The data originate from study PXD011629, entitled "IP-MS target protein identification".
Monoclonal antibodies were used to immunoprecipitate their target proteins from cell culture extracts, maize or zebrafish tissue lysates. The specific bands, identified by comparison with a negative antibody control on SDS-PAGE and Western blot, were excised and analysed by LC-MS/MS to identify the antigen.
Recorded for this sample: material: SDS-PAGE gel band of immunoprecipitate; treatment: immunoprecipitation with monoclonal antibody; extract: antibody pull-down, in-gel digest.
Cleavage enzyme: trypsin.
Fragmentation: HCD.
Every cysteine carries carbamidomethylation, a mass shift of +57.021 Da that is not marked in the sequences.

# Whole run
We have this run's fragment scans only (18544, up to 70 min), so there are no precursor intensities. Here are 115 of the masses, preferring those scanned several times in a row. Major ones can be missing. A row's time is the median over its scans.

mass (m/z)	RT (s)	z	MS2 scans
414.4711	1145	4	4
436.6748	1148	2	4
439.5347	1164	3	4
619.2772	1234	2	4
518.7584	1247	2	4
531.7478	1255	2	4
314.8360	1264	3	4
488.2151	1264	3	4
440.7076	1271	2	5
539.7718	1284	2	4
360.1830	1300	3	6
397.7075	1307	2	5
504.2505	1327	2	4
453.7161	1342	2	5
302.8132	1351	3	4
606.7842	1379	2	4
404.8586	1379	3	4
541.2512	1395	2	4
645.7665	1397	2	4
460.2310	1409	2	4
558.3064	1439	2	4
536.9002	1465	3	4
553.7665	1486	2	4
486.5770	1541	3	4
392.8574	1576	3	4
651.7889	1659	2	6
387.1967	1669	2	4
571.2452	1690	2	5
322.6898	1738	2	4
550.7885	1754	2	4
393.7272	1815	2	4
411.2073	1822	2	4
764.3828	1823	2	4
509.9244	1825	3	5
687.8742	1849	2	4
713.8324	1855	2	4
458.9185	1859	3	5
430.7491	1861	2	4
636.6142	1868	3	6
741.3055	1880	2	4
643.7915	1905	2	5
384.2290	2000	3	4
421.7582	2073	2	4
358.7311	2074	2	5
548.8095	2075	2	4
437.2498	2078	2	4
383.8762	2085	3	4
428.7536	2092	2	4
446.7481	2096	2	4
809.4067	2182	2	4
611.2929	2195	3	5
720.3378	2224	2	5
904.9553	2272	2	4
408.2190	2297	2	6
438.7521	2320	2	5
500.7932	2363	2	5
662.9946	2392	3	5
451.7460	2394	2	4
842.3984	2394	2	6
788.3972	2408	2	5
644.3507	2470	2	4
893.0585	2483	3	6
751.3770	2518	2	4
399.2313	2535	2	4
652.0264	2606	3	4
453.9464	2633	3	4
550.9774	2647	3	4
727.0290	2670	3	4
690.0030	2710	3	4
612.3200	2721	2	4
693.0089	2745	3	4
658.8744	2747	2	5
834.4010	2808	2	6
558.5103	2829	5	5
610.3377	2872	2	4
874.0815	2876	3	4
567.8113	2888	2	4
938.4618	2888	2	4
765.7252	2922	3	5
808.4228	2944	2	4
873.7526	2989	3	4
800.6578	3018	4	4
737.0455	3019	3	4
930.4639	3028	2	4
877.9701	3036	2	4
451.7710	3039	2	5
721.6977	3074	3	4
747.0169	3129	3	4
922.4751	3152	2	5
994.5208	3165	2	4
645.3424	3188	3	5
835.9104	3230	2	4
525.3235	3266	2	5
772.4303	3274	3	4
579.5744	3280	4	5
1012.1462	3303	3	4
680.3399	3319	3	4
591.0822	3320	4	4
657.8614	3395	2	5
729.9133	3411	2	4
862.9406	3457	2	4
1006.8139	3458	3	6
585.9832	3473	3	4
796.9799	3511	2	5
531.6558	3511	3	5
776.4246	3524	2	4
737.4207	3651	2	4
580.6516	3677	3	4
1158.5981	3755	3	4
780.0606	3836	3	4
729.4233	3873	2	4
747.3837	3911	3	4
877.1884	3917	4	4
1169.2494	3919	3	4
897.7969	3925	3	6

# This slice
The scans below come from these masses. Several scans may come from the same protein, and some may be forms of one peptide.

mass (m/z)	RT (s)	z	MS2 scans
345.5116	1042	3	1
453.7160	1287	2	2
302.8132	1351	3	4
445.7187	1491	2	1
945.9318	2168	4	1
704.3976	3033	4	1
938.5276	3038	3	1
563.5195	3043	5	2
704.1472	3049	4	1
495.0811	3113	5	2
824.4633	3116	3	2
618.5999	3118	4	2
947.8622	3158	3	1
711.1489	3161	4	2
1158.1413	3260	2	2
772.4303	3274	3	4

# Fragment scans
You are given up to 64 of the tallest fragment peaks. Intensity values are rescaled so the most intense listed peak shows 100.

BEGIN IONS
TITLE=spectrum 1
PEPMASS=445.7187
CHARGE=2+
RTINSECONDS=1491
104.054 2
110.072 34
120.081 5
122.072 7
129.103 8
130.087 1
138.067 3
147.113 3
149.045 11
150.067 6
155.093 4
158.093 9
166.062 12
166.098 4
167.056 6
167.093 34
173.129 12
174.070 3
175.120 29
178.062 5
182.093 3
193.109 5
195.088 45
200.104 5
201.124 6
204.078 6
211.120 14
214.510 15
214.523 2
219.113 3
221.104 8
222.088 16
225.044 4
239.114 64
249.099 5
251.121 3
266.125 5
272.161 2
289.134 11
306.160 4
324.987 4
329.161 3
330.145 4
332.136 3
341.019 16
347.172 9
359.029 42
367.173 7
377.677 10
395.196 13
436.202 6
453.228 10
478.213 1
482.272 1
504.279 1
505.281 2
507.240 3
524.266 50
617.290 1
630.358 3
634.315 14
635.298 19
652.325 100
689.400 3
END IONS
ID: THQAFMR, probability 0.99
Source protein: Integrin alpha-4 (ITGA4, P13612, Homo sapiens)
Assigned peaks: 652.325: y_5 | 239.114: b_2 | 524.266: y_4 | 110.072: Imm-H | 175.120: y_1 | 635.298: y_5-NH3 | 211.120: a_2 | 395.196: y_6++ | 289.134: y_2-NH3 | 453.228: y_3 | 158.093: y_1-NH3 | 347.172: QAF internal | 221.104: b_2-H2O | 367.173: b_3 | 436.202: y_3-NH3 | 266.125: HQ internal | 120.081: Imm-F | 200.104: QA internal | 306.160: y_2 | 507.240: y_4-NH3 | 219.113: AF internal | 104.054: Imm-M | 478.213: QAFM internal

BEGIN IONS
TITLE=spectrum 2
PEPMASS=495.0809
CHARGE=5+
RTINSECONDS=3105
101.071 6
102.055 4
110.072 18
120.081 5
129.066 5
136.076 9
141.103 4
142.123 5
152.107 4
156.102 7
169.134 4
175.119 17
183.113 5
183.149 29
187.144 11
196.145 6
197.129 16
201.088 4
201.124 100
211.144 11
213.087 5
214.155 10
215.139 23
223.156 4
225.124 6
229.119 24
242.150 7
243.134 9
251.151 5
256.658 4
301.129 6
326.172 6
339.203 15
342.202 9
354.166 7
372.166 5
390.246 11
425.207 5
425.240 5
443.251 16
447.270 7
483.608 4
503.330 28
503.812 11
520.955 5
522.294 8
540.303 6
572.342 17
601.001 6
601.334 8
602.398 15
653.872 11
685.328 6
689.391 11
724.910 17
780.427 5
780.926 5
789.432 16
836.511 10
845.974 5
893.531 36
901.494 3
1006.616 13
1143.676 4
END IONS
ID: DILTPIQIEAAYHLGPHVISKR, probability 0.99
Source protein: Integrin alpha-4 (ITGA4, P13612, Homo sapiens)
Assigned peaks: 201.124: a_2 | 893.531: y_8 | 183.149: PI-CO internal | 503.330: y_4 | 229.119: b_2 | 215.139: LT internal | 110.072: Imm-H | 175.119: y_1 | 724.910: y_13++ | 572.342: y_10++ | 443.251: b_4 | 789.432: y_14++ | 197.129: LT-H2O internal | 339.203: PIQ internal | 602.398: y_5 | 1006.616: y_9 | 390.246: y_3 | 653.872: y_11++ | 503.812: y_9++ | 211.144: PI internal | 689.391: y_12++ | 187.144: LT-CO internal | 214.155: IQ-CO internal | 836.511: y_7 | 136.076: Imm-Y | 243.134: IE internal | 342.202: b_3 | 522.294: b_5-H2O | 447.270: y_8++ | 242.150: IQ internal | 225.124: IE-H2O internal | 101.071: Imm-Q | 301.129: YH internal | 540.303: b_5 | 372.166: AYH internal | 780.926: b_14-H2O++ | 251.151: HL internal | 845.974: y_15++ | 425.240: b_4-H2O | 780.427: y_14-H2O++ | 1143.676: y_10 | 102.055: Imm-E | 201.088: EA internal | 223.156: HL-CO internal | 483.608: y_13+++ | 901.494: y_16-NH3++

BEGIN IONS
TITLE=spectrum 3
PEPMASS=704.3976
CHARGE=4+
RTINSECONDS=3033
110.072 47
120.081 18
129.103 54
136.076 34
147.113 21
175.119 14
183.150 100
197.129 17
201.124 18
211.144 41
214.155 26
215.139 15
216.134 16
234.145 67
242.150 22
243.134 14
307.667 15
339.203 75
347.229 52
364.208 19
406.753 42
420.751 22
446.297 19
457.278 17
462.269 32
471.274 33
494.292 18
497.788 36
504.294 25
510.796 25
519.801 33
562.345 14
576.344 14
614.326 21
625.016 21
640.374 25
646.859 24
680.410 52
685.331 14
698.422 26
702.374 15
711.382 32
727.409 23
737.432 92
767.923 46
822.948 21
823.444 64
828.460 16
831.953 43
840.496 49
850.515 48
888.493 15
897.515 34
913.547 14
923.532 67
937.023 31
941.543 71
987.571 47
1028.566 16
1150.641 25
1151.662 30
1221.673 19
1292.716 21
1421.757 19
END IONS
ID: KDVRDILTPIQIEAAYHLGPHVISK via the M+1 peak, probability 0.99
Source protein: Integrin alpha-4 (ITGA4, P13612, Homo sapiens)
Assigned peaks: 183.150: PI-CO internal | 737.432: y_7 | 339.203: PIQ internal | 941.543: b_8 | 234.145: y_2 | 923.532: b_8-H2O | 823.444: y_15-NH3++ | 129.103: y_1-H2O | 347.229: y_3 | 680.410: y_6 | 840.496: b_7 | 850.515: y_8 | 110.072: Imm-H | 987.571: y_9 | 767.923: y_14++ | 831.953: y_15++ | 211.144: PI internal | 136.076: Imm-Y | 471.274: b_8++ | 519.801: b_9++ | 462.269: b_8-H2O++ | 711.382: y_13++ | 937.023: y_17++ | 214.155: IQ-CO internal | 640.374: b_11++ | 510.796: b_9-H2O++ | 1150.641: y_10 | 646.859: y_12++ | 727.409: b_6 | 242.150: IQ internal | 420.751: b_7++ | 614.326: b_5 | 147.113: y_1 | 822.948: y_15-H2O++ | 625.016: y_17+++ | 1292.716: y_12 | 1421.757: y_13 | 364.208: b_6++ | 1221.673: y_11 | 446.297: y_4 | 494.292: y_9++ | 201.124: IS internal | 216.134: a_2 | 888.493: y_16++ | 307.667: b_5++ | 702.374: y_13-H2O++ | 215.139: y_4-NH3++ | 913.547: a_8 | 576.344: b_10++ | 243.134: IE internal

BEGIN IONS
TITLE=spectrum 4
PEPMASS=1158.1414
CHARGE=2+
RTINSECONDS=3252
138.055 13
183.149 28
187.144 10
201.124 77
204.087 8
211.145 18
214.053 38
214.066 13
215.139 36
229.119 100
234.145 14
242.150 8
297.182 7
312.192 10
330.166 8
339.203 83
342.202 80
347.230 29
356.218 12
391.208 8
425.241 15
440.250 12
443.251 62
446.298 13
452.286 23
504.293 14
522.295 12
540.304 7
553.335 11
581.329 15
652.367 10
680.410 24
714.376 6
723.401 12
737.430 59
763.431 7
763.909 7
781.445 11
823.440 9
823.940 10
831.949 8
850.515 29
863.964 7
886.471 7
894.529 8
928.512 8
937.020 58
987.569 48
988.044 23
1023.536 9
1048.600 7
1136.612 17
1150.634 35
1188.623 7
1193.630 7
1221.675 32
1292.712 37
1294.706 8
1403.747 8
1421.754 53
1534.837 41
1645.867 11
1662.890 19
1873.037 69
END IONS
Against scan 2, this peptide measures about 156.10 Da lighter. Recurring here: that scan's b_2, b_3, b_4 and b_5. Shifted by that mass: scan 2's y_3 to 234.145 (y_2 here), y_4 to 347.230 (y_3 here), y_5 to 446.298 (y_4 here), y_7 to 680.410 (y_6 here), y_8 to 737.430 (y_7 here).
ID: DILTPIQIEAAYHLGPHVISK, probability 0.99
Source protein: Integrin alpha-4 (ITGA4, P13612, Homo sapiens)
Assigned peaks: 229.119: b_2 | 339.203: PIQ internal | 342.202: b_3 | 201.124: a_2 | 1873.037: y_17 | 443.251: b_4 | 737.430: y_7 | 937.020: y_17++ | 1421.754: y_13 | 987.569: y_9 | 1534.837: y_14 | 1292.712: y_12 | 215.139: LT internal | 1150.634: y_10 | 1221.675: y_11 | 850.515: y_8 | 347.230: y_3 | 183.149: PI-CO internal | 680.410: y_6 | 452.286: PIQI internal | 1662.890: y_15 | 211.145: PI internal | 581.329: PIQIE internal | 425.241: b_4-H2O | 234.145: y_2 | 446.298: y_4 | 522.295: b_5-H2O | 440.250: TPIQ internal | 781.445: b_7 | 1645.867: y_15-NH3 | 312.192: LTP internal | 652.367: PIQIEA internal | 823.940: y_15-NH3++ iso1 | 187.144: LT-CO internal | 823.440: y_15-NH3++ | 894.529: b_8 | 1403.747: y_13-H2O | 391.208: GPHV internal | 928.512: y_17-NH3++ | 831.949: y_15++ | 242.150: IQ internal | 763.431: b_7-H2O | 540.304: b_5

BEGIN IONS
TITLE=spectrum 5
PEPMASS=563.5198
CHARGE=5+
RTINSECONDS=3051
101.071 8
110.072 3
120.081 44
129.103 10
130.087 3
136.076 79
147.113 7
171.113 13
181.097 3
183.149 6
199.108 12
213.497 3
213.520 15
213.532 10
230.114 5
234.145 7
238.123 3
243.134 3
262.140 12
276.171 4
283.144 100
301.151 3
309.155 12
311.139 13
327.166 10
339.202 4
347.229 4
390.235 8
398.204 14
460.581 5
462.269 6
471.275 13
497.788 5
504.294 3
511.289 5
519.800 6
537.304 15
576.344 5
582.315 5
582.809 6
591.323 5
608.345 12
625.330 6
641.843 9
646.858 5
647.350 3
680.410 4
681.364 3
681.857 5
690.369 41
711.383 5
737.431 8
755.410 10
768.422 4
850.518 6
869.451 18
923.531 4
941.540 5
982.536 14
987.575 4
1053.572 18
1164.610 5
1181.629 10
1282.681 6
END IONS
Against scan 4, the neutral mass is about 498.29 Da heavier. Shared peaks include that scan's y_2, y_3, y_6, y_7, y_8 and y_9. Moved by the same mass: scan 4's b_4 to 941.540 (b_8 here).
ID: KDVRDILTPIQIEAAYHLGPHVISK, probability 0.99
Source protein: Integrin alpha-4 (ITGA4, P13612, Homo sapiens)
Assigned peaks: 136.076: Imm-Y | 982.536: b_17++ | 471.275: b_8++ | 129.103: y_1-H2O | 737.431: y_7 | 101.071: Imm-Q | 234.145: y_2 | 147.113: y_1 | 462.269: b_8-H2O++ | 519.800: b_9++ | 850.518: y_8 | 511.289: b_9-NH3++ | 711.383: y_13++ | 941.540: b_8 | 576.344: b_10++ | 646.858: y_12++ | 347.229: y_3 | 339.202: PIQ internal | 987.575: y_9 | 923.531: b_8-H2O | 680.410: y_6 | 130.087: y_1-NH3 | 110.072: Imm-H

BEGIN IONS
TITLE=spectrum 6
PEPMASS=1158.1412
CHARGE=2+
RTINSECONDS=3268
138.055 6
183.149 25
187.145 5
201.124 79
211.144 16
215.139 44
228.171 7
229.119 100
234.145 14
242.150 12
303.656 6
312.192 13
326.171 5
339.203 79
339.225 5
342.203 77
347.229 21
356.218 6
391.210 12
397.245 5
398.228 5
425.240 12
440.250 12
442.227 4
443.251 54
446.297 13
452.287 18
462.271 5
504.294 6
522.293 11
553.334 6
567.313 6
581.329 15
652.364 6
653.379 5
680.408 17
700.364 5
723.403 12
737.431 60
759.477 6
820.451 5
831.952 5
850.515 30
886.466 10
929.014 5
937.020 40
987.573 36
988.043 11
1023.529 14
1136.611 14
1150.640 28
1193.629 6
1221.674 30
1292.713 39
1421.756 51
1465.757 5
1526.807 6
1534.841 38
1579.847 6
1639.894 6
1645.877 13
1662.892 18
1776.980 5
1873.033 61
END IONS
Same precursor as scan 4 and at about the same time. The peaks in common include that scan's y_11, y_12, y_13, y_14, y_15, y_15++, y_17 and y_17++.
ID: DILTPIQIEAAYHLGPHVISK, probability 0.99
Source protein: Integrin alpha-4 (ITGA4, P13612, Homo sapiens)
Assigned peaks: 229.119: b_2 | 201.124: a_2 | 339.203: PIQ internal | 342.203: b_3 | 1873.033: y_17 | 737.431: y_7 | 443.251: b_4 | 1421.756: y_13 | 215.139: LT internal | 937.020: y_17++ | 1292.713: y_12 | 1534.841: y_14 | 987.573: y_9 | 850.515: y_8 | 1221.674: y_11 | 1150.640: y_10 | 183.149: PI-CO internal | 347.229: y_3 | 452.287: PIQI internal | 1662.892: y_15 | 680.408: y_6 | 211.144: PI internal | 581.329: PIQIE internal | 234.145: y_2 | 312.192: LTP internal | 1645.877: y_15-NH3 | 446.297: y_4 | 242.150: IQ internal | 440.250: TPIQ internal | 391.210: GPHV internal | 425.240: b_4-H2O | 522.293: b_5-H2O | 567.313: y_10-NH3++ | 652.364: PIQIEA internal | 1465.757: b_13 | 831.952: y_15++ | 187.145: LT-CO internal | 442.227: QIEA internal

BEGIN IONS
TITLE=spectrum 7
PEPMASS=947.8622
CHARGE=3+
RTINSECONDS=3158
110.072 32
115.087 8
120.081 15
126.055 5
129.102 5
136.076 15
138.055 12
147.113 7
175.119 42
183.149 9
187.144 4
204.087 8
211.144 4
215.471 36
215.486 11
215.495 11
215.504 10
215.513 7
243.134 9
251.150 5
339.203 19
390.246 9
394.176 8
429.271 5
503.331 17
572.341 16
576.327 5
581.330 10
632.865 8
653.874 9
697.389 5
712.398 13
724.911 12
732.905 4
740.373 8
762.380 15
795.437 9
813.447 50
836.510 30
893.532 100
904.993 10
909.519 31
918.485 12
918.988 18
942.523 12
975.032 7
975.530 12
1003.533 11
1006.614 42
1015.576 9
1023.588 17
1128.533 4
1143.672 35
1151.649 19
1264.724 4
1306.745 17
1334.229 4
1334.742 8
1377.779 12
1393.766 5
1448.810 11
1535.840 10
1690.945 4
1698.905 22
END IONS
Compared with scan 2, the neutral mass is about 370.20 Da heavier. Shared peaks include that scan's y_4, y_7, y_8, y_9, y_10, y_10++, y_11++ and y_13++. Shifted by that mass: that scan's b_3 to 712.398 (b_6 here), b_4 to 813.447 (b_7 here).
ID: DVRDILTPIQIEAAYHLGPHVISKR, probability 0.99
Source protein: Integrin alpha-4 (ITGA4, P13612, Homo sapiens)
Assigned peaks: 893.532: y_8 | 813.447: b_7 | 1006.614: y_9 | 175.119: y_1 | 1143.672: y_10 | 110.072: Imm-H | 909.519: y_24+++ | 836.510: y_7 | 1698.905: b_15 | 1151.649: b_10 | 339.203: PIQ internal | 918.988: b_16++ iso1 | 1023.588: b_9 | 503.331: y_4 | 1306.745: y_11 | 572.341: y_10++ | 136.076: Imm-Y | 712.398: b_6 | 1377.779: y_12 | 918.485: b_16++ | 975.530: b_17++ iso1 | 724.911: y_13++ | 1448.810: y_13 | 1003.533: b_18++ | 1535.840: b_14 | 581.330: PIQIE internal | 795.437: b_7-H2O | 390.246: y_3 | 243.134: IE internal | 183.149: PI-CO internal | 653.874: y_11++ | 632.865: b_11++ | 975.032: b_17++ | 1393.766: b_12 | 251.150: HL internal | 576.327: b_10++ | 697.389: b_12++ | 211.144: PI internal | 1264.724: b_11 | 732.905: b_13++ | 1334.229: b_24++ | 1690.945: y_15

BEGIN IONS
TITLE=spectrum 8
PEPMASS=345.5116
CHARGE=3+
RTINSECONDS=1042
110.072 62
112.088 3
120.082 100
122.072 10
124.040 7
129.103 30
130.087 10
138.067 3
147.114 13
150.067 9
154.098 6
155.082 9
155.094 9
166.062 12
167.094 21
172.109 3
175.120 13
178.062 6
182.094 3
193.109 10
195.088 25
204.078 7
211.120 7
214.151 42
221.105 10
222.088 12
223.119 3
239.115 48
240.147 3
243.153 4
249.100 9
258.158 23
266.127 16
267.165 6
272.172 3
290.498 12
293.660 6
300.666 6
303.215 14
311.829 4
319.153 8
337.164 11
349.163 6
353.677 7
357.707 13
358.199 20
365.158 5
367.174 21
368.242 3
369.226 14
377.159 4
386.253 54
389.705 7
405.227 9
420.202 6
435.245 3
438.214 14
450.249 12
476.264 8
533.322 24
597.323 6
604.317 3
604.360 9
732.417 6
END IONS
Compared with scan 1, this peptide measures about 144.09 Da heavier. The peaks in common include scan 1's b_2 and b_3. Moved by the same mass: scan 1's y_2 to 450.249 (y_3 here), y_3 to 597.323 (y_4 here).
ID: THQAFM(+15.99)RK, probability 0.99
Source protein: Integrin alpha-4 (ITGA4, P13612, Homo sapiens)
Assigned peaks: 120.082: Imm-F | 110.072: Imm-H | 386.253: y_3-CH4SO | 239.115: b_2 | 129.103: y_1-H2O | 533.322: y_4-CH4SO | 367.174: b_3 | 303.215: y_2 | 438.214: b_4 | 147.114: y_1 | 450.249: y_3 | 337.164: HQA internal | 221.105: b_2-H2O | 130.087: y_1-NH3 | 604.360: y_5-CH4SO | 211.120: a_2 | 732.417: y_6-CH4SO | 420.202: b_4-H2O | 349.163: b_3-H2O | 597.323: y_4 | 311.829: y_7+++ | 112.088: Imm-R-NH3

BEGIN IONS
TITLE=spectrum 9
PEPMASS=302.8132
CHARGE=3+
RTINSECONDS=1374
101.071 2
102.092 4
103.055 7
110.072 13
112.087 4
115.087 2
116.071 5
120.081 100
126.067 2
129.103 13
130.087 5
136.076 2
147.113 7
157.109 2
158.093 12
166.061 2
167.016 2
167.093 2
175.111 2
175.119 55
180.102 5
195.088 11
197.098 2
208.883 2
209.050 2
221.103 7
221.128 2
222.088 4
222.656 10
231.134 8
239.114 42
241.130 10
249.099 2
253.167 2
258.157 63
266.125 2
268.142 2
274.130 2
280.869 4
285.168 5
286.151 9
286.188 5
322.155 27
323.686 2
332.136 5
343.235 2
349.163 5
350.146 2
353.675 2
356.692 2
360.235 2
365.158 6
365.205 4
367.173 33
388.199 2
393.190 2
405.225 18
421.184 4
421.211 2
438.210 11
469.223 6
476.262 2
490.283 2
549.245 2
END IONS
Relative to scan 1, the neutral mass is about 15.99 Da heavier. Shared peaks include that scan's b_2, b_3 and y_1. Shifted by that mass: that scan's y_2 to 322.155, y_3 to 469.223.
ID: THQAFM(+15.99)R, probability 0.98
Source protein: Integrin alpha-4 (ITGA4, P13612, Homo sapiens)
Assigned peaks: 120.081: Imm-F | 258.157: y_2-CH4SO | 175.119: y_1 | 239.114: b_2 | 367.173: b_3 | 322.155: y_2 | 405.225: y_3-CH4SO | 110.072: Imm-H | 158.093: y_1-NH3 | 438.210: b_4 | 221.103: b_2-H2O | 469.223: y_3 | 349.163: b_3-H2O | 421.184: b_4-NH3 | 112.087: Imm-R-NH3 | 350.146: b_3-NH3 | 266.125: HQ internal | 101.071: Imm-Q | 476.262: y_4-CH4SO | 157.109: y_1-H2O

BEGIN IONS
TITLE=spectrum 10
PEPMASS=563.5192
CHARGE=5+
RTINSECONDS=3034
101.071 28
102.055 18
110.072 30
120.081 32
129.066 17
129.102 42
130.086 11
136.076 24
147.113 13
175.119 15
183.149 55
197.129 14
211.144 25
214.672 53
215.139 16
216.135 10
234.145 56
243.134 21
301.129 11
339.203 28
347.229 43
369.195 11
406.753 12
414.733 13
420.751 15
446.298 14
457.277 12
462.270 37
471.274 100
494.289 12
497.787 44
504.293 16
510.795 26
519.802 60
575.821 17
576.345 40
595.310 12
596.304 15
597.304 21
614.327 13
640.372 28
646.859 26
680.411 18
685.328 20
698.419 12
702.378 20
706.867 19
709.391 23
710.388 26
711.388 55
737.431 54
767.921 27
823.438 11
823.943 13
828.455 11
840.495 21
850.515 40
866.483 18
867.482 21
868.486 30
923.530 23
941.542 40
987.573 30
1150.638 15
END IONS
Same precursor as scan 5 and at about the same time. Shared peaks include scan 5's y_2, y_3, y_6, y_7, y_8, y_9, y_12++ and y_13++.
ID: KDVRDILTPIQIEAAYHLGPHVISK, probability 0.99
Source protein: Integrin alpha-4 (ITGA4, P13612, Homo sapiens)
Assigned peaks: 471.274: b_8++ | 519.802: b_9++ | 234.145: y_2 | 183.149: PI-CO internal | 711.388: y_13++ | 737.431: y_7 | 347.229: y_3 | 129.102: y_1-H2O | 576.345: b_10++ | 941.542: b_8 | 850.515: y_8 | 462.270: b_8-H2O++ | 110.072: Imm-H | 987.573: y_9 | 101.071: Imm-Q | 339.203: PIQ internal | 640.372: b_11++ | 767.921: y_14++ | 510.795: b_9-H2O++ | 710.388: b_6-NH3 | 646.859: y_12++ | 211.144: PI internal | 136.076: Imm-Y | 923.530: b_8-H2O | 597.304: b_5-NH3 | 840.495: b_7 | 243.134: IE internal | 702.378: y_13-H2O++ | 680.411: y_6 | 102.055: Imm-E | 575.821: y_10++ | 215.139: y_4-NH3++ | 420.751: b_7++ | 1150.638: y_10 | 446.298: y_4 | 614.327: b_5 | 823.943: y_15-NH3++ iso1 | 147.113: y_1 | 494.289: y_9++ | 130.086: y_1-NH3 | 823.438: y_15-NH3++ | 301.129: YH internal | 216.135: a_2

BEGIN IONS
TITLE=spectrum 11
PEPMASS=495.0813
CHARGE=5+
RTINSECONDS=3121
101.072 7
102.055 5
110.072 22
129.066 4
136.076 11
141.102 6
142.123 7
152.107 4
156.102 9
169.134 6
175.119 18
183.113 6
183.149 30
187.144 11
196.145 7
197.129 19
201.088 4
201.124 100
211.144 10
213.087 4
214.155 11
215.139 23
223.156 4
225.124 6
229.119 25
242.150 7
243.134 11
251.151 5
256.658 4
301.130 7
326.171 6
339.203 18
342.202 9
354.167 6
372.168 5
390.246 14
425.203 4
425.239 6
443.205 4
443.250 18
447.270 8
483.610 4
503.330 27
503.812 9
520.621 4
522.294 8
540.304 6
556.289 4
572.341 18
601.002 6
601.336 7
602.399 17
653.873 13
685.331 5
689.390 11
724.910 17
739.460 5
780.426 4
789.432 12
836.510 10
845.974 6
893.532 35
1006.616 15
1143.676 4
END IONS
Same precursor as scan 2 and at about the same time. The peaks in common include that scan's y_10, y_10++, y_11++, y_12++, y_13++, y_13+++, y_14++ and y_15++.
ID: DILTPIQIEAAYHLGPHVISKR, probability 0.99
Source protein: Integrin alpha-4 (ITGA4, P13612, Homo sapiens)
Assigned peaks: 201.124: a_2 | 893.532: y_8 | 183.149: PI-CO internal | 503.330: y_4 | 229.119: b_2 | 215.139: LT internal | 110.072: Imm-H | 197.129: LT-H2O internal | 175.119: y_1 | 443.250: b_4 | 572.341: y_10++ | 339.203: PIQ internal | 724.910: y_13++ | 602.399: y_5 | 1006.616: y_9 | 390.246: y_3 | 653.873: y_11++ | 789.432: y_14++ | 689.390: y_12++ | 187.144: LT-CO internal | 214.155: IQ-CO internal | 136.076: Imm-Y | 243.134: IE internal | 211.144: PI internal | 836.510: y_7 | 342.202: b_3 | 503.812: y_9++ | 447.270: y_8++ | 522.294: b_5-H2O | 101.072: Imm-Q | 242.150: IQ internal | 301.130: YH internal | 540.304: b_5 | 845.974: y_15++ | 425.239: b_4-H2O | 225.124: IE-H2O internal | 251.151: HL internal | 102.055: Imm-E | 372.168: AYH internal | 739.460: y_6 | 201.088: EA internal | 780.426: y_14-H2O++ | 1143.676: y_10 | 483.610: y_13+++ | 223.156: HL-CO internal | 443.205: AAYH internal

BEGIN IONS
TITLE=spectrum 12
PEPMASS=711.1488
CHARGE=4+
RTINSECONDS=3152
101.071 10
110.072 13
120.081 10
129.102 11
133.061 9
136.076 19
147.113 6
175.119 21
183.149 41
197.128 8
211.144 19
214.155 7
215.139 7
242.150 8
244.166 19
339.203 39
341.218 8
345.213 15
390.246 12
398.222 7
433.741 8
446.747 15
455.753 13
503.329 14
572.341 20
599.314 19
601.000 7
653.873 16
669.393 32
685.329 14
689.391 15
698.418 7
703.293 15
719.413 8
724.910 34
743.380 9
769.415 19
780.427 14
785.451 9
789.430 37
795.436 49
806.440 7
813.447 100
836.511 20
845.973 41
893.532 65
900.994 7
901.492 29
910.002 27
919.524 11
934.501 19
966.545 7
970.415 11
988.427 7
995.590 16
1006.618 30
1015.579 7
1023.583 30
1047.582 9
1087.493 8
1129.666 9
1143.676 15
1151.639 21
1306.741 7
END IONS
The same neutral mass as scan 7, at another charge and at about the same time. The peaks in common include scan 7's y_7, y_8, y_9, y_10, y_10++, y_11, y_11++ and y_13++.
ID: DVRDILTPIQIEAAYHLGPHVISKR, probability 0.99
Source protein: Integrin alpha-4 (ITGA4, P13612, Homo sapiens)
Assigned peaks: 813.447: b_7 | 893.532: y_8 | 795.436: b_7-H2O | 845.973: y_15++ | 183.149: PI-CO internal | 339.203: PIQ internal | 789.430: y_14++ | 724.910: y_13++ | 1006.618: y_9 | 1023.583: b_9 | 901.492: y_16-NH3++ | 910.002: y_16++ | 1151.639: b_10 | 175.119: y_1 | 836.511: y_7 | 572.341: y_10++ | 136.076: Imm-Y | 211.144: PI internal | 599.314: b_5 | 995.590: a_9 | 653.873: y_11++ | 446.747: b_8-H2O++ | 689.391: y_12++ | 1143.676: y_10 | 780.427: b_21+++ | 503.329: y_4 | 455.753: b_8++ | 110.072: Imm-H | 390.246: y_3 | 101.071: Imm-Q | 785.451: a_7 | 242.150: IQ internal | 197.128: LT-H2O internal | 1306.741: y_11 | 214.155: IQ-CO internal | 966.545: y_17++ | 900.994: y_16-H2O++ | 215.139: LT internal | 398.222: b_7-H2O++

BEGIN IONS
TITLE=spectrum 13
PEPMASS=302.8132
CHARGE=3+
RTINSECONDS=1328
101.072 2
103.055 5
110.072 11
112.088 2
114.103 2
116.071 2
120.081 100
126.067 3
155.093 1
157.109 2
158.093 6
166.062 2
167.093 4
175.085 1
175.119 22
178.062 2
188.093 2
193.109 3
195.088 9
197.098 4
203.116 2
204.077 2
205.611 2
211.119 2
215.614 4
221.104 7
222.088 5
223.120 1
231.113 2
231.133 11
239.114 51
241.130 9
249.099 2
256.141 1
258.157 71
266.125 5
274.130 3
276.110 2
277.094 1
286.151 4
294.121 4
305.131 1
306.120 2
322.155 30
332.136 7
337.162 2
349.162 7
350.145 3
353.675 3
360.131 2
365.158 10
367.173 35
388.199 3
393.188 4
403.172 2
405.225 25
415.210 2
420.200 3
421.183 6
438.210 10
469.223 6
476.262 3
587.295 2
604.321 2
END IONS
Same precursor as scan 9. The peaks in common include that scan's b_2, b_3, b_4, y_1, y_2 and y_3.
ID: THQAFM(+15.99)R, probability 0.99
Source protein: Integrin alpha-4 (ITGA4, P13612, Homo sapiens)
Assigned peaks: 120.081: Imm-F | 258.157: y_2-CH4SO | 239.114: b_2 | 367.173: b_3 | 322.155: y_2 | 405.225: y_3-CH4SO | 175.119: y_1 | 110.072: Imm-H | 438.210: b_4 | 221.104: b_2-H2O | 349.162: b_3-H2O | 158.093: y_1-NH3 | 469.223: y_3 | 421.183: b_4-NH3 | 266.125: HQ internal | 476.262: y_4-CH4SO | 420.200: b_4-H2O | 350.145: b_3-NH3 | 101.072: Imm-Q | 604.321: y_5-CH4SO | 211.119: a_2 | 112.088: Imm-R-NH3 | 157.109: y_1-H2O | 337.162: HQA internal | 305.131: y_2-NH3 | 175.085: b_3-H2O++

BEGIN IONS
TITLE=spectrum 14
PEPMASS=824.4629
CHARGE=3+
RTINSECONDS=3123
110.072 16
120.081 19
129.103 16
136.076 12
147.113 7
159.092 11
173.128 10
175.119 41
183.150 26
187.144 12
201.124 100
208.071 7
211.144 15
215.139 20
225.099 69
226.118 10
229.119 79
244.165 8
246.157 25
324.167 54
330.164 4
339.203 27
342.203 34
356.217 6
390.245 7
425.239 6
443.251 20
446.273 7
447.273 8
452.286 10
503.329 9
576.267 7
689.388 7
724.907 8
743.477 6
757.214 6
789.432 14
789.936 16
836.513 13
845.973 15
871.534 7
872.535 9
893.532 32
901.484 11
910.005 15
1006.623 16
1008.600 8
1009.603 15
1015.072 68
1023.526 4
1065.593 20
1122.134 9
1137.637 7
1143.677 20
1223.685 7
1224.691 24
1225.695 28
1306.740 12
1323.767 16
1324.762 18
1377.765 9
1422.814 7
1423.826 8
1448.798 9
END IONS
The same neutral mass as scan 2, at another charge and at about the same time. Shared peaks include scan 2's y_8, y_8++, y_9, y_10, y_12++, y_13++, y_14++ and y_15++.
ID: DILTPIQIEAAYHLGPHVISKR, probability 0.99
Source protein: Integrin alpha-4 (ITGA4, P13612, Homo sapiens)
Assigned peaks: 201.124: a_2 | 229.119: b_2 | 1015.072: y_18++ | 175.119: y_1 | 342.203: b_3 | 893.532: y_8 | 339.203: PIQ internal | 183.150: PI-CO internal | 215.139: LT internal | 1143.677: y_10 | 1065.593: y_19++ | 443.251: b_4 | 110.072: Imm-H | 1006.623: y_9 | 789.936: b_14++ | 910.005: y_16++ | 845.973: y_15++ | 211.144: PI internal | 789.432: y_14++ | 836.513: y_7 | 1306.740: y_11 | 136.076: Imm-Y | 187.144: LT-CO internal | 901.484: y_16-NH3++ | 452.286: PIQI internal | 1122.134: y_20++ | 1377.765: y_12 | 1448.798: y_13 | 503.329: y_4 | 724.907: y_13++ | 447.273: y_8++ | 689.388: y_12++ | 390.245: y_3 | 425.239: b_4-H2O

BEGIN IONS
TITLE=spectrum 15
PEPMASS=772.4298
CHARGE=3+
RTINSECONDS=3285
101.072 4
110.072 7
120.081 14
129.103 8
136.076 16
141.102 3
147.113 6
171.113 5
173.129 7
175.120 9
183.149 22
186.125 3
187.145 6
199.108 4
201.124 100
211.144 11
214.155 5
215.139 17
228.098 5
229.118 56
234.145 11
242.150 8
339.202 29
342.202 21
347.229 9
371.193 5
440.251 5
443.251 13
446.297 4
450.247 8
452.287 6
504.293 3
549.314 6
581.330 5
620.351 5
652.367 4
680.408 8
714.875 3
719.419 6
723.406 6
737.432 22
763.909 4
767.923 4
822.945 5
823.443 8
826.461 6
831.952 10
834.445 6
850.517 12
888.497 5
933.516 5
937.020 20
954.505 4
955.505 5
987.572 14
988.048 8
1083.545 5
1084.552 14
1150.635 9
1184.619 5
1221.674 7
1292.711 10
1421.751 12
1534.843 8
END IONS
Same neutral mass as scan 6, in a different charge state and at about the same time. The peaks in common include scan 6's y_9, y_10, y_11, y_12, y_13, y_14, y_15++ and y_17++.
ID: DILTPIQIEAAYHLGPHVISK, probability 0.99
Source protein: Integrin alpha-4 (ITGA4, P13612, Homo sapiens)
Assigned peaks: 201.124: a_2 | 229.118: b_2 | 339.202: PIQ internal | 737.432: y_7 | 183.149: PI-CO internal | 342.202: b_3 | 937.020: y_17++ | 215.139: y_4-NH3++ | 136.076: Imm-Y | 987.572: y_9 | 443.251: b_4 | 850.517: y_8 | 1421.751: y_13 | 234.145: y_2 | 211.144: PI internal | 1292.711: y_12 | 831.952: y_15++ | 347.229: y_3 | 1150.635: y_10 | 823.443: y_15-NH3++ | 1534.843: y_14 | 129.103: y_1-H2O | 242.150: IQ internal | 680.408: y_6 | 110.072: Imm-H | 1221.674: y_11 | 452.287: PIQI internal | 147.113: y_1 | 719.419: y_7-H2O | 171.113: LG internal | 822.945: y_15-H2O++ | 371.193: QIE internal | 214.155: IQ-CO internal | 581.330: PIQIE internal | 440.251: TPIQ internal | 888.497: y_16++ | 767.923: y_14++ | 101.072: Imm-Q | 199.108: TP internal | 446.297: y_4 | 652.367: PIQIEA internal

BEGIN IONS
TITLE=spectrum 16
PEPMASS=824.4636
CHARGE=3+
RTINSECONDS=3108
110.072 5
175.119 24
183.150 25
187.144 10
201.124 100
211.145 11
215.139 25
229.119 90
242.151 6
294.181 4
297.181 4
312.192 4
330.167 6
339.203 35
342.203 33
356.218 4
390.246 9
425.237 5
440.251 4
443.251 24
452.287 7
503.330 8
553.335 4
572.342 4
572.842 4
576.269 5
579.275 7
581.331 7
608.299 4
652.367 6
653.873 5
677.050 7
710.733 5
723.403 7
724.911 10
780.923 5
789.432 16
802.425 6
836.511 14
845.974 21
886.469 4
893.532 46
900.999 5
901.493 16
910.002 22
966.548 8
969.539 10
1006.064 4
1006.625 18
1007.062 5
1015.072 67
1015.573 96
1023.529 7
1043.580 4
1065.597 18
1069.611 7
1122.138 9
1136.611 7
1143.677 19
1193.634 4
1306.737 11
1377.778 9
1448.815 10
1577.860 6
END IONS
The same neutral mass as scan 2, in a different charge state and at about the same time. Shared peaks include scan 2's y_8, y_9, y_10, y_10++, y_11++, y_13++, y_14++ and y_15++.
ID: DILTPIQIEAAYHLGPHVISKR, probability 0.99
Source protein: Integrin alpha-4 (ITGA4, P13612, Homo sapiens)
Assigned peaks: 201.124: a_2 | 1015.573: y_18++ iso1 | 229.119: b_2 | 1015.072: y_18++ | 893.532: y_8 | 339.203: PIQ internal | 342.203: b_3 | 183.150: PI-CO internal | 215.139: LT internal | 175.119: y_1 | 443.251: b_4 | 910.002: y_16++ | 845.974: y_15++ | 1143.677: y_10 | 1006.625: y_9 | 1065.597: y_19++ | 901.493: y_16-NH3++ | 789.432: y_14++ | 836.511: y_7 | 1306.737: y_11 | 211.145: PI internal | 724.911: y_13++ | 1448.815: y_13 | 187.144: LT-CO internal | 390.246: y_3 | 1377.778: y_12 | 1122.138: y_20++ | 966.548: y_17++ | 503.330: y_4 | 452.287: PIQI internal | 581.331: PIQIE internal | 1577.860: y_14 | 652.367: PIQIEA internal | 242.151: IQ internal | 900.999: y_16-H2O++ | 110.072: Imm-H | 425.237: b_4-H2O | 780.923: b_14-H2O++ | 710.733: y_19+++ | 653.873: y_11++ | 440.251: TPIQ internal | 312.192: LTP internal | 572.842: y_10++ iso1 | 1006.064: y_18-H2O++ | 294.181: LTP-H2O internal | 572.342: y_10++

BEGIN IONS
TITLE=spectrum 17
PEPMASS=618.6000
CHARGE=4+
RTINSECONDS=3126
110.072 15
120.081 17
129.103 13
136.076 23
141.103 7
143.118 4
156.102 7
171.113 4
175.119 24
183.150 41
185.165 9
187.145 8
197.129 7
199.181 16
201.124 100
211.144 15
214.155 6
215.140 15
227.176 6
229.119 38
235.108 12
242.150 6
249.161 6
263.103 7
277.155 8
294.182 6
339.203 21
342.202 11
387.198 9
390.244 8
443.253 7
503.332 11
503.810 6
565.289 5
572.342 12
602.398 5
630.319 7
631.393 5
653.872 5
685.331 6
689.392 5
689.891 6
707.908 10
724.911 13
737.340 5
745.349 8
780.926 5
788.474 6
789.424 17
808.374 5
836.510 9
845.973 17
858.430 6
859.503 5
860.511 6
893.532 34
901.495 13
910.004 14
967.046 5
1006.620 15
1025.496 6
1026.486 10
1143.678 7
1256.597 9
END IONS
The same neutral mass as scan 11, in a different charge state and at about the same time. Shared peaks include scan 11's y_9++, y_10, y_10++, y_11++, y_12++, y_13++, y_14++ and y_15++.
ID: DILTPIQIEAAYHLGPHVISKR, probability 0.99
Source protein: Integrin alpha-4 (ITGA4, P13612, Homo sapiens)
Assigned peaks: 201.124: a_2 | 183.150: PI-CO internal | 229.119: b_2 | 893.532: y_8 | 175.119: y_1 | 136.076: Imm-Y | 339.203: PIQ internal | 845.973: y_15++ | 789.424: y_14++ | 199.181: IL-CO internal | 211.144: PI internal | 110.072: Imm-H | 215.140: LT internal | 1006.620: y_9 | 910.004: y_16++ | 901.495: y_16-NH3++ | 724.911: y_13++ | 235.108: AY internal | 572.342: y_10++ | 342.202: b_3 | 503.332: y_4 | 836.510: y_7 | 390.244: y_3 | 187.145: LT-CO internal | 1143.678: y_10 | 197.129: LT-H2O internal | 443.253: b_4 | 242.150: IQ internal | 227.176: IL internal | 689.891: y_12++ iso1 | 503.810: y_9++ | 214.155: IQ-CO internal | 602.398: y_5 | 653.872: y_11++ | 780.926: b_14-H2O++ | 689.392: y_12++ | 171.113: LG internal | 143.118: LG-CO internal

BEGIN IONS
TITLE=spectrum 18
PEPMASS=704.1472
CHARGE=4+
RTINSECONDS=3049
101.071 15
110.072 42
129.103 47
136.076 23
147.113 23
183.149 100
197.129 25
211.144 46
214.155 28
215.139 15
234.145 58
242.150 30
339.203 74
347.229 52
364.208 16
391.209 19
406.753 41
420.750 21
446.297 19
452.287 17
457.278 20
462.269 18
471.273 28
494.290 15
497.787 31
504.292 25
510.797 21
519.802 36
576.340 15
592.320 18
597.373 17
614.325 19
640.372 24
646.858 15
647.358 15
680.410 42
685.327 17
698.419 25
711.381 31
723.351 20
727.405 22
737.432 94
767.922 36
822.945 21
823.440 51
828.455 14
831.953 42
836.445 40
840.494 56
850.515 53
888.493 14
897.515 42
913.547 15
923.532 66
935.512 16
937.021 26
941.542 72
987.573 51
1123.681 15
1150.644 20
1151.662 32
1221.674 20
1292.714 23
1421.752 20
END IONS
The same neutral mass as scan 10, in a different charge state and at about the same time. Recurring here: that scan's y_7, y_8, y_9, y_9++, y_10, y_12++, y_13++ and y_14++.
ID: KDVRDILTPIQIEAAYHLGPHVISK, probability 0.99
Source protein: Integrin alpha-4 (ITGA4, P13612, Homo sapiens)
Assigned peaks: 183.149: PI-CO internal | 737.432: y_7 | 339.203: PIQ internal | 941.542: b_8 | 923.532: b_8-H2O | 234.145: y_2 | 840.494: b_7 | 850.515: y_8 | 347.229: y_3 | 823.440: y_15-NH3++ | 987.573: y_9 | 129.103: y_1-H2O | 211.144: PI internal | 680.410: y_6 | 110.072: Imm-H | 831.953: y_15++ | 767.922: y_14++ | 519.802: b_9++ | 711.381: y_13++ | 242.150: IQ internal | 471.273: b_8++ | 214.155: IQ-CO internal | 937.021: y_17++ | 640.372: b_11++ | 1292.714: y_12 | 136.076: Imm-Y | 147.113: y_1 | 727.405: b_6 | 420.750: b_7++ | 510.797: b_9-H2O++ | 822.945: y_15-H2O++ | 1150.644: y_10 | 1221.674: y_11 | 1421.752: y_13 | 614.325: b_5 | 391.209: GPHV internal | 446.297: y_4 | 462.269: b_8-H2O++ | 452.287: PIQI internal | 364.208: b_6++ | 101.071: Imm-Q | 576.340: b_10++ | 647.358: y_12++ iso1 | 913.547: a_8 | 494.290: y_9++ | 215.139: y_4-NH3++ | 646.858: y_12++ | 888.493: y_16++

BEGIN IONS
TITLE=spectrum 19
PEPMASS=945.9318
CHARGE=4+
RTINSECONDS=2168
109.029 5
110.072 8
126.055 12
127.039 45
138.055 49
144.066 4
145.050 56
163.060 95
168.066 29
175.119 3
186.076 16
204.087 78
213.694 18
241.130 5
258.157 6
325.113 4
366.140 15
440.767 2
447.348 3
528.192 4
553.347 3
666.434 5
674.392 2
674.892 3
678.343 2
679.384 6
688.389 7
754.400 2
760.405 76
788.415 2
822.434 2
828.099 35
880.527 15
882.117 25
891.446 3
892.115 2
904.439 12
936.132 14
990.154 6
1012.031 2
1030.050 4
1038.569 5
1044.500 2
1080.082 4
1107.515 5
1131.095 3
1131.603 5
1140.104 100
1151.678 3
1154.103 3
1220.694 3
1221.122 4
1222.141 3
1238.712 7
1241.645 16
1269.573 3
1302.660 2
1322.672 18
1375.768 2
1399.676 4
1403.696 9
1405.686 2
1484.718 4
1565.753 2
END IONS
ID: TRPVVIVDASLSHPESVN(+1702.58)R via the M+2 peak, probability 0.90
Source protein: Integrin alpha-4 (ITGA4, P13612, Homo sapiens)
Assigned peaks: 1140.104: Y1++ | 204.087: oxonium HexNAc | 760.405: Y1+++ | 138.055: oxonium HexNAc fragment | 828.099: Y2+++ | 168.066: oxonium HexNAc-2H2O | 882.117: Y3+++ | 1322.672: Y3++ | 1241.645: Y2++ | 186.076: oxonium HexNAc-H2O | 880.527: b_8 | 366.140: oxonium HexHexNAc | 936.132: Y4+++ | 1403.696: Y4++ | 110.072: Imm-H | 1238.712: b_12 | 688.389: b_13++ | 679.384: b_13-H2O++ | 258.157: b_2 | 990.154: Y5+++ | 241.130: b_2-NH3 | 1038.569: Y0++ | 666.434: b_6 | 1484.718: Y5++ | 144.066: oxonium HexNAc fragment | 528.192: oxonium Hex2HexNAc | 1220.694: b_12-H2O | 553.347: b_5 | 1151.678: b_11 | 175.119: y_1 | 1375.768: b_13 | 440.767: b_8++

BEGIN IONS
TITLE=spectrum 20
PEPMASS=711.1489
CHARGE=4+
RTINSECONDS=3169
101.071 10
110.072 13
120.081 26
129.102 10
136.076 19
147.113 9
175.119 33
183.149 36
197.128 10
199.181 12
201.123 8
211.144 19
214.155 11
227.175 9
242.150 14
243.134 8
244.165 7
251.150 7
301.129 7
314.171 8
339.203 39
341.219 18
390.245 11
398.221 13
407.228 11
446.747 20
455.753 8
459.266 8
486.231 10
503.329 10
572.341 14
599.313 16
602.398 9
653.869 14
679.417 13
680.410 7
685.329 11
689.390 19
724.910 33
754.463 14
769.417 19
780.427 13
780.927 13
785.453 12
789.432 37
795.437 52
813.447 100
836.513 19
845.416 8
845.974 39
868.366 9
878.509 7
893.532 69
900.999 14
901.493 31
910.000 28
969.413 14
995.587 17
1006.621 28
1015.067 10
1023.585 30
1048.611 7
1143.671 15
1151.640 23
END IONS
Same precursor as scan 12 and at about the same time. The peaks in common include scan 12's y_10, y_10++, y_11++, y_12++, y_13++, y_14++, y_15++ and y_16++.
ID: DVRDILTPIQIEAAYHLGPHVISKR, probability 0.99
Source protein: Integrin alpha-4 (ITGA4, P13612, Homo sapiens)
Assigned peaks: 813.447: b_7 | 893.532: y_8 | 795.437: b_7-H2O | 339.203: PIQ internal | 845.974: y_15++ | 789.432: y_14++ | 183.149: PI-CO internal | 724.910: y_13++ | 175.119: y_1 | 901.493: y_16-NH3++ | 1023.585: b_9 | 1006.621: y_9 | 910.000: y_16++ | 1151.640: b_10 | 446.747: b_8-H2O++ | 136.076: Imm-Y | 836.513: y_7 | 689.390: y_12++ | 211.144: PI internal | 995.587: a_9 | 599.313: b_5 | 1143.671: y_10 | 653.869: y_11++ | 900.999: y_16-H2O++ | 242.150: IQ internal | 572.341: y_10++ | 398.221: b_7-H2O++ | 110.072: Imm-H | 780.427: b_21+++ | 199.181: IL-CO internal | 785.453: a_7 | 407.228: b_7++ | 214.155: IQ-CO internal | 390.245: y_3 | 503.329: y_4 | 101.071: Imm-Q | 1015.067: y_18++ | 486.231: b_4 | 227.175: IL internal | 602.398: y_5 | 243.134: IE internal | 201.123: IS internal | 455.753: b_8++ | 314.171: IEA internal | 301.129: YH internal | 251.150: HL internal

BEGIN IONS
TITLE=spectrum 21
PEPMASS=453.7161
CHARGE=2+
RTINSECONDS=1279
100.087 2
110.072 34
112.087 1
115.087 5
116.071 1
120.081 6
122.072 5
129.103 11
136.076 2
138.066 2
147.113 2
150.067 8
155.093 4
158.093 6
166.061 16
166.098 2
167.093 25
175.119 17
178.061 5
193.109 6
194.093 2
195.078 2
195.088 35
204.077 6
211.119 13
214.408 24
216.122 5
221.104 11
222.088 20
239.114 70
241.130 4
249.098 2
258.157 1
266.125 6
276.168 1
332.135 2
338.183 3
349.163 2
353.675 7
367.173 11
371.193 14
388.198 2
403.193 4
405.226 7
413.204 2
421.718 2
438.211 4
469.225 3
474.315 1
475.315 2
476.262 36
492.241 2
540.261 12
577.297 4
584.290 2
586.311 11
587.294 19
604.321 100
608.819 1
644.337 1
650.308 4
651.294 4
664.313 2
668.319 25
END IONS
Same neutral mass as scan 9, in a different charge state, but 2 min earlier. Shared peaks include that scan's b_2, b_3, b_4, y_1 and y_3.
ID: THQAFM(+15.99)R, probability 0.99
Source protein: Integrin alpha-4 (ITGA4, P13612, Homo sapiens)
Assigned peaks: 604.321: y_5-CH4SO | 239.114: b_2 | 476.262: y_4-CH4SO | 110.072: Imm-H | 668.319: y_5 | 175.119: y_1 | 371.193: y_6-CH4SO++ | 211.119: a_2 | 540.261: y_4 | 221.104: b_2-H2O | 367.173: b_3 | 405.226: y_3-CH4SO | 120.081: Imm-F | 158.093: y_1-NH3 | 403.193: y_6++ | 651.294: y_5-NH3 | 438.211: b_4 | 469.225: y_3 | 349.163: b_3-H2O | 421.718: p-CH4SO++ | 258.157: y_2-CH4SO | 112.087: Imm-R-NH3

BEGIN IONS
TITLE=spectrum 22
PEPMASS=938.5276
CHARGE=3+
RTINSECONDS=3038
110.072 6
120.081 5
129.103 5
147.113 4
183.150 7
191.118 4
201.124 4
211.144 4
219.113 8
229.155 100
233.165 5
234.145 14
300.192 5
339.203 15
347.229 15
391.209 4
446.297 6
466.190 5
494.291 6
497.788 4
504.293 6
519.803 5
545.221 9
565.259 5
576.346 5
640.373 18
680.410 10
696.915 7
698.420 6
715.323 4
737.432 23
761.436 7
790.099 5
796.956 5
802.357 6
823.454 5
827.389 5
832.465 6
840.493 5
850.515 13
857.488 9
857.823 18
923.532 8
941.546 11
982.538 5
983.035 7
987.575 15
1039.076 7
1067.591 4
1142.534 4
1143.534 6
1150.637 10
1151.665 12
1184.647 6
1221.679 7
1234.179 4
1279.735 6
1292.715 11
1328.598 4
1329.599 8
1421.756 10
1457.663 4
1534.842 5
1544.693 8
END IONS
The same neutral mass as scan 18, in a different charge state and at about the same time. The peaks in common include scan 18's y_7, y_8, y_9, y_9++, y_10, y_11, y_12 and y_13.
ID: KDVRDILTPIQIEAAYHLGPHVISK, probability 0.99
Source protein: Integrin alpha-4 (ITGA4, P13612, Homo sapiens)
Assigned peaks: 737.432: y_7 | 857.823: y_23+++ iso1 | 640.373: b_11++ | 339.203: PIQ internal | 347.229: y_3 | 987.575: y_9 | 234.145: y_2 | 850.515: y_8 | 941.546: b_8 | 1292.715: y_12 | 1150.637: y_10 | 680.410: y_6 | 1421.756: y_13 | 857.488: y_23+++ | 923.532: b_8-H2O | 183.150: PI-CO internal | 761.436: b_13++ | 1221.679: y_11 | 696.915: b_12++ | 983.035: b_17++ iso1 | 1039.076: b_18++ | 1279.735: b_11 | 494.291: y_9++ | 1184.647: b_21++ | 110.072: Imm-H | 446.297: y_4 | 576.346: b_10++ | 840.493: b_7 | 796.956: b_14++ | 1534.842: y_14 | 982.538: b_17++ | 129.103: y_1-H2O | 519.803: b_9++ | 300.192: VIS internal | 147.113: y_1 | 1234.179: b_22++ | 391.209: GPHV internal | 201.124: IS internal | 211.144: PI internal | 1067.591: b_19++
Another precursor seems to contribute: AFISGAGESDIYVVMCR, 2+, precursor 937.94. Ions: 219.113: b_2 | 466.190: y_3 | 565.259: y_4 | 827.389: y_6 | 1142.534: y_9 | 1328.598: y_11

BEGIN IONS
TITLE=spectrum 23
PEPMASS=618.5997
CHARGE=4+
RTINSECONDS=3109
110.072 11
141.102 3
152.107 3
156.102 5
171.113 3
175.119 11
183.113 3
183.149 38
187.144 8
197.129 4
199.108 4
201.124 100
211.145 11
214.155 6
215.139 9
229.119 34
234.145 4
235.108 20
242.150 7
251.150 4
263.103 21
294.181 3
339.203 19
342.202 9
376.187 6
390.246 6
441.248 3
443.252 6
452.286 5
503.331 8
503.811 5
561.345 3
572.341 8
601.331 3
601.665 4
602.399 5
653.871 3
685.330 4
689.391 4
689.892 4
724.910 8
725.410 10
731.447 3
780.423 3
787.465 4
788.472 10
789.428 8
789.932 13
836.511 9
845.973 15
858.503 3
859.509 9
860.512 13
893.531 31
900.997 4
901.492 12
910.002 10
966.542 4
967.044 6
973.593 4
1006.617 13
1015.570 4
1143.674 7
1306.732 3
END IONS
The same neutral mass as scan 11, at another charge and at about the same time. Recurring here: that scan's y_9++, y_10, y_10++, y_11++, y_12++, y_13++, y_14++ and y_15++.
ID: DILTPIQIEAAYHLGPHVISKR, probability 0.99
Source protein: Integrin alpha-4 (ITGA4, P13612, Homo sapiens)
Assigned peaks: 201.124: a_2 | 183.149: PI-CO internal | 229.119: b_2 | 893.531: y_8 | 235.108: AY internal | 339.203: PIQ internal | 845.973: y_15++ | 789.932: b_14++ | 1006.617: y_9 | 901.492: y_16-NH3++ | 211.145: PI internal | 175.119: y_1 | 110.072: Imm-H | 910.002: y_16++ | 725.410: y_13++ iso1 | 836.511: y_7 | 342.202: b_3 | 215.139: LT internal | 503.331: y_4 | 789.428: y_14++ | 572.341: y_10++ | 187.144: LT-CO internal | 724.910: y_13++ | 1143.674: y_10 | 242.150: IQ internal | 390.246: y_3 | 967.044: y_17++ iso1 | 443.252: b_4 | 214.155: IQ-CO internal | 602.399: y_5 | 503.811: y_9++ | 452.286: PIQI internal | 900.997: y_16-H2O++ | 689.892: y_12++ iso1 | 197.129: LT-H2O internal | 689.391: y_12++ | 251.150: HL internal | 966.542: y_17++ | 199.108: TP internal | 653.871: y_11++ | 171.113: LG internal | 1306.732: y_11 | 780.423: y_14-H2O++

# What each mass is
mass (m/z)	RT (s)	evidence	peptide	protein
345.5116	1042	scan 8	THQAFM(+15.99)RK	ITGA4
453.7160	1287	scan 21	THQAFM(+15.99)R	ITGA4
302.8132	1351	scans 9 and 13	THQAFM(+15.99)R	ITGA4
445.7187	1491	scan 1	THQAFMR	ITGA4
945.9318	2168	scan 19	TRPVVIVDASLSHPESVN(+1702.58)R via the M+2 peak	ITGA4
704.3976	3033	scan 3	KDVRDILTPIQIEAAYHLGPHVISK via the M+1 peak	ITGA4
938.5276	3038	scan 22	KDVRDILTPIQIEAAYHLGPHVISK	ITGA4
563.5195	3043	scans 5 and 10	KDVRDILTPIQIEAAYHLGPHVISK	ITGA4
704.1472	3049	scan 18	KDVRDILTPIQIEAAYHLGPHVISK	ITGA4
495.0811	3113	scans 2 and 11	DILTPIQIEAAYHLGPHVISKR	ITGA4
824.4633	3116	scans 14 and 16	DILTPIQIEAAYHLGPHVISKR	ITGA4
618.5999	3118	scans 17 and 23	DILTPIQIEAAYHLGPHVISKR	ITGA4
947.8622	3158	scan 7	DVRDILTPIQIEAAYHLGPHVISKR	ITGA4
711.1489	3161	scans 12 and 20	DVRDILTPIQIEAAYHLGPHVISKR	ITGA4
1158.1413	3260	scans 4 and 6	DILTPIQIEAAYHLGPHVISK	ITGA4
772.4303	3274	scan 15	DILTPIQIEAAYHLGPHVISK	ITGA4

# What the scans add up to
- Scans 1, 2, 3, 4, 5, 6, 7, 8, 9, 10, 11, 12, 13, 14, 15, 16, 17, 18, 19, 20, 21, 22 and 23: 7 peptides of Integrin alpha-4 (ITGA4, P13612, Homo sapiens). These scans cover residues 463-481 and 559-591 of its 1032 residues.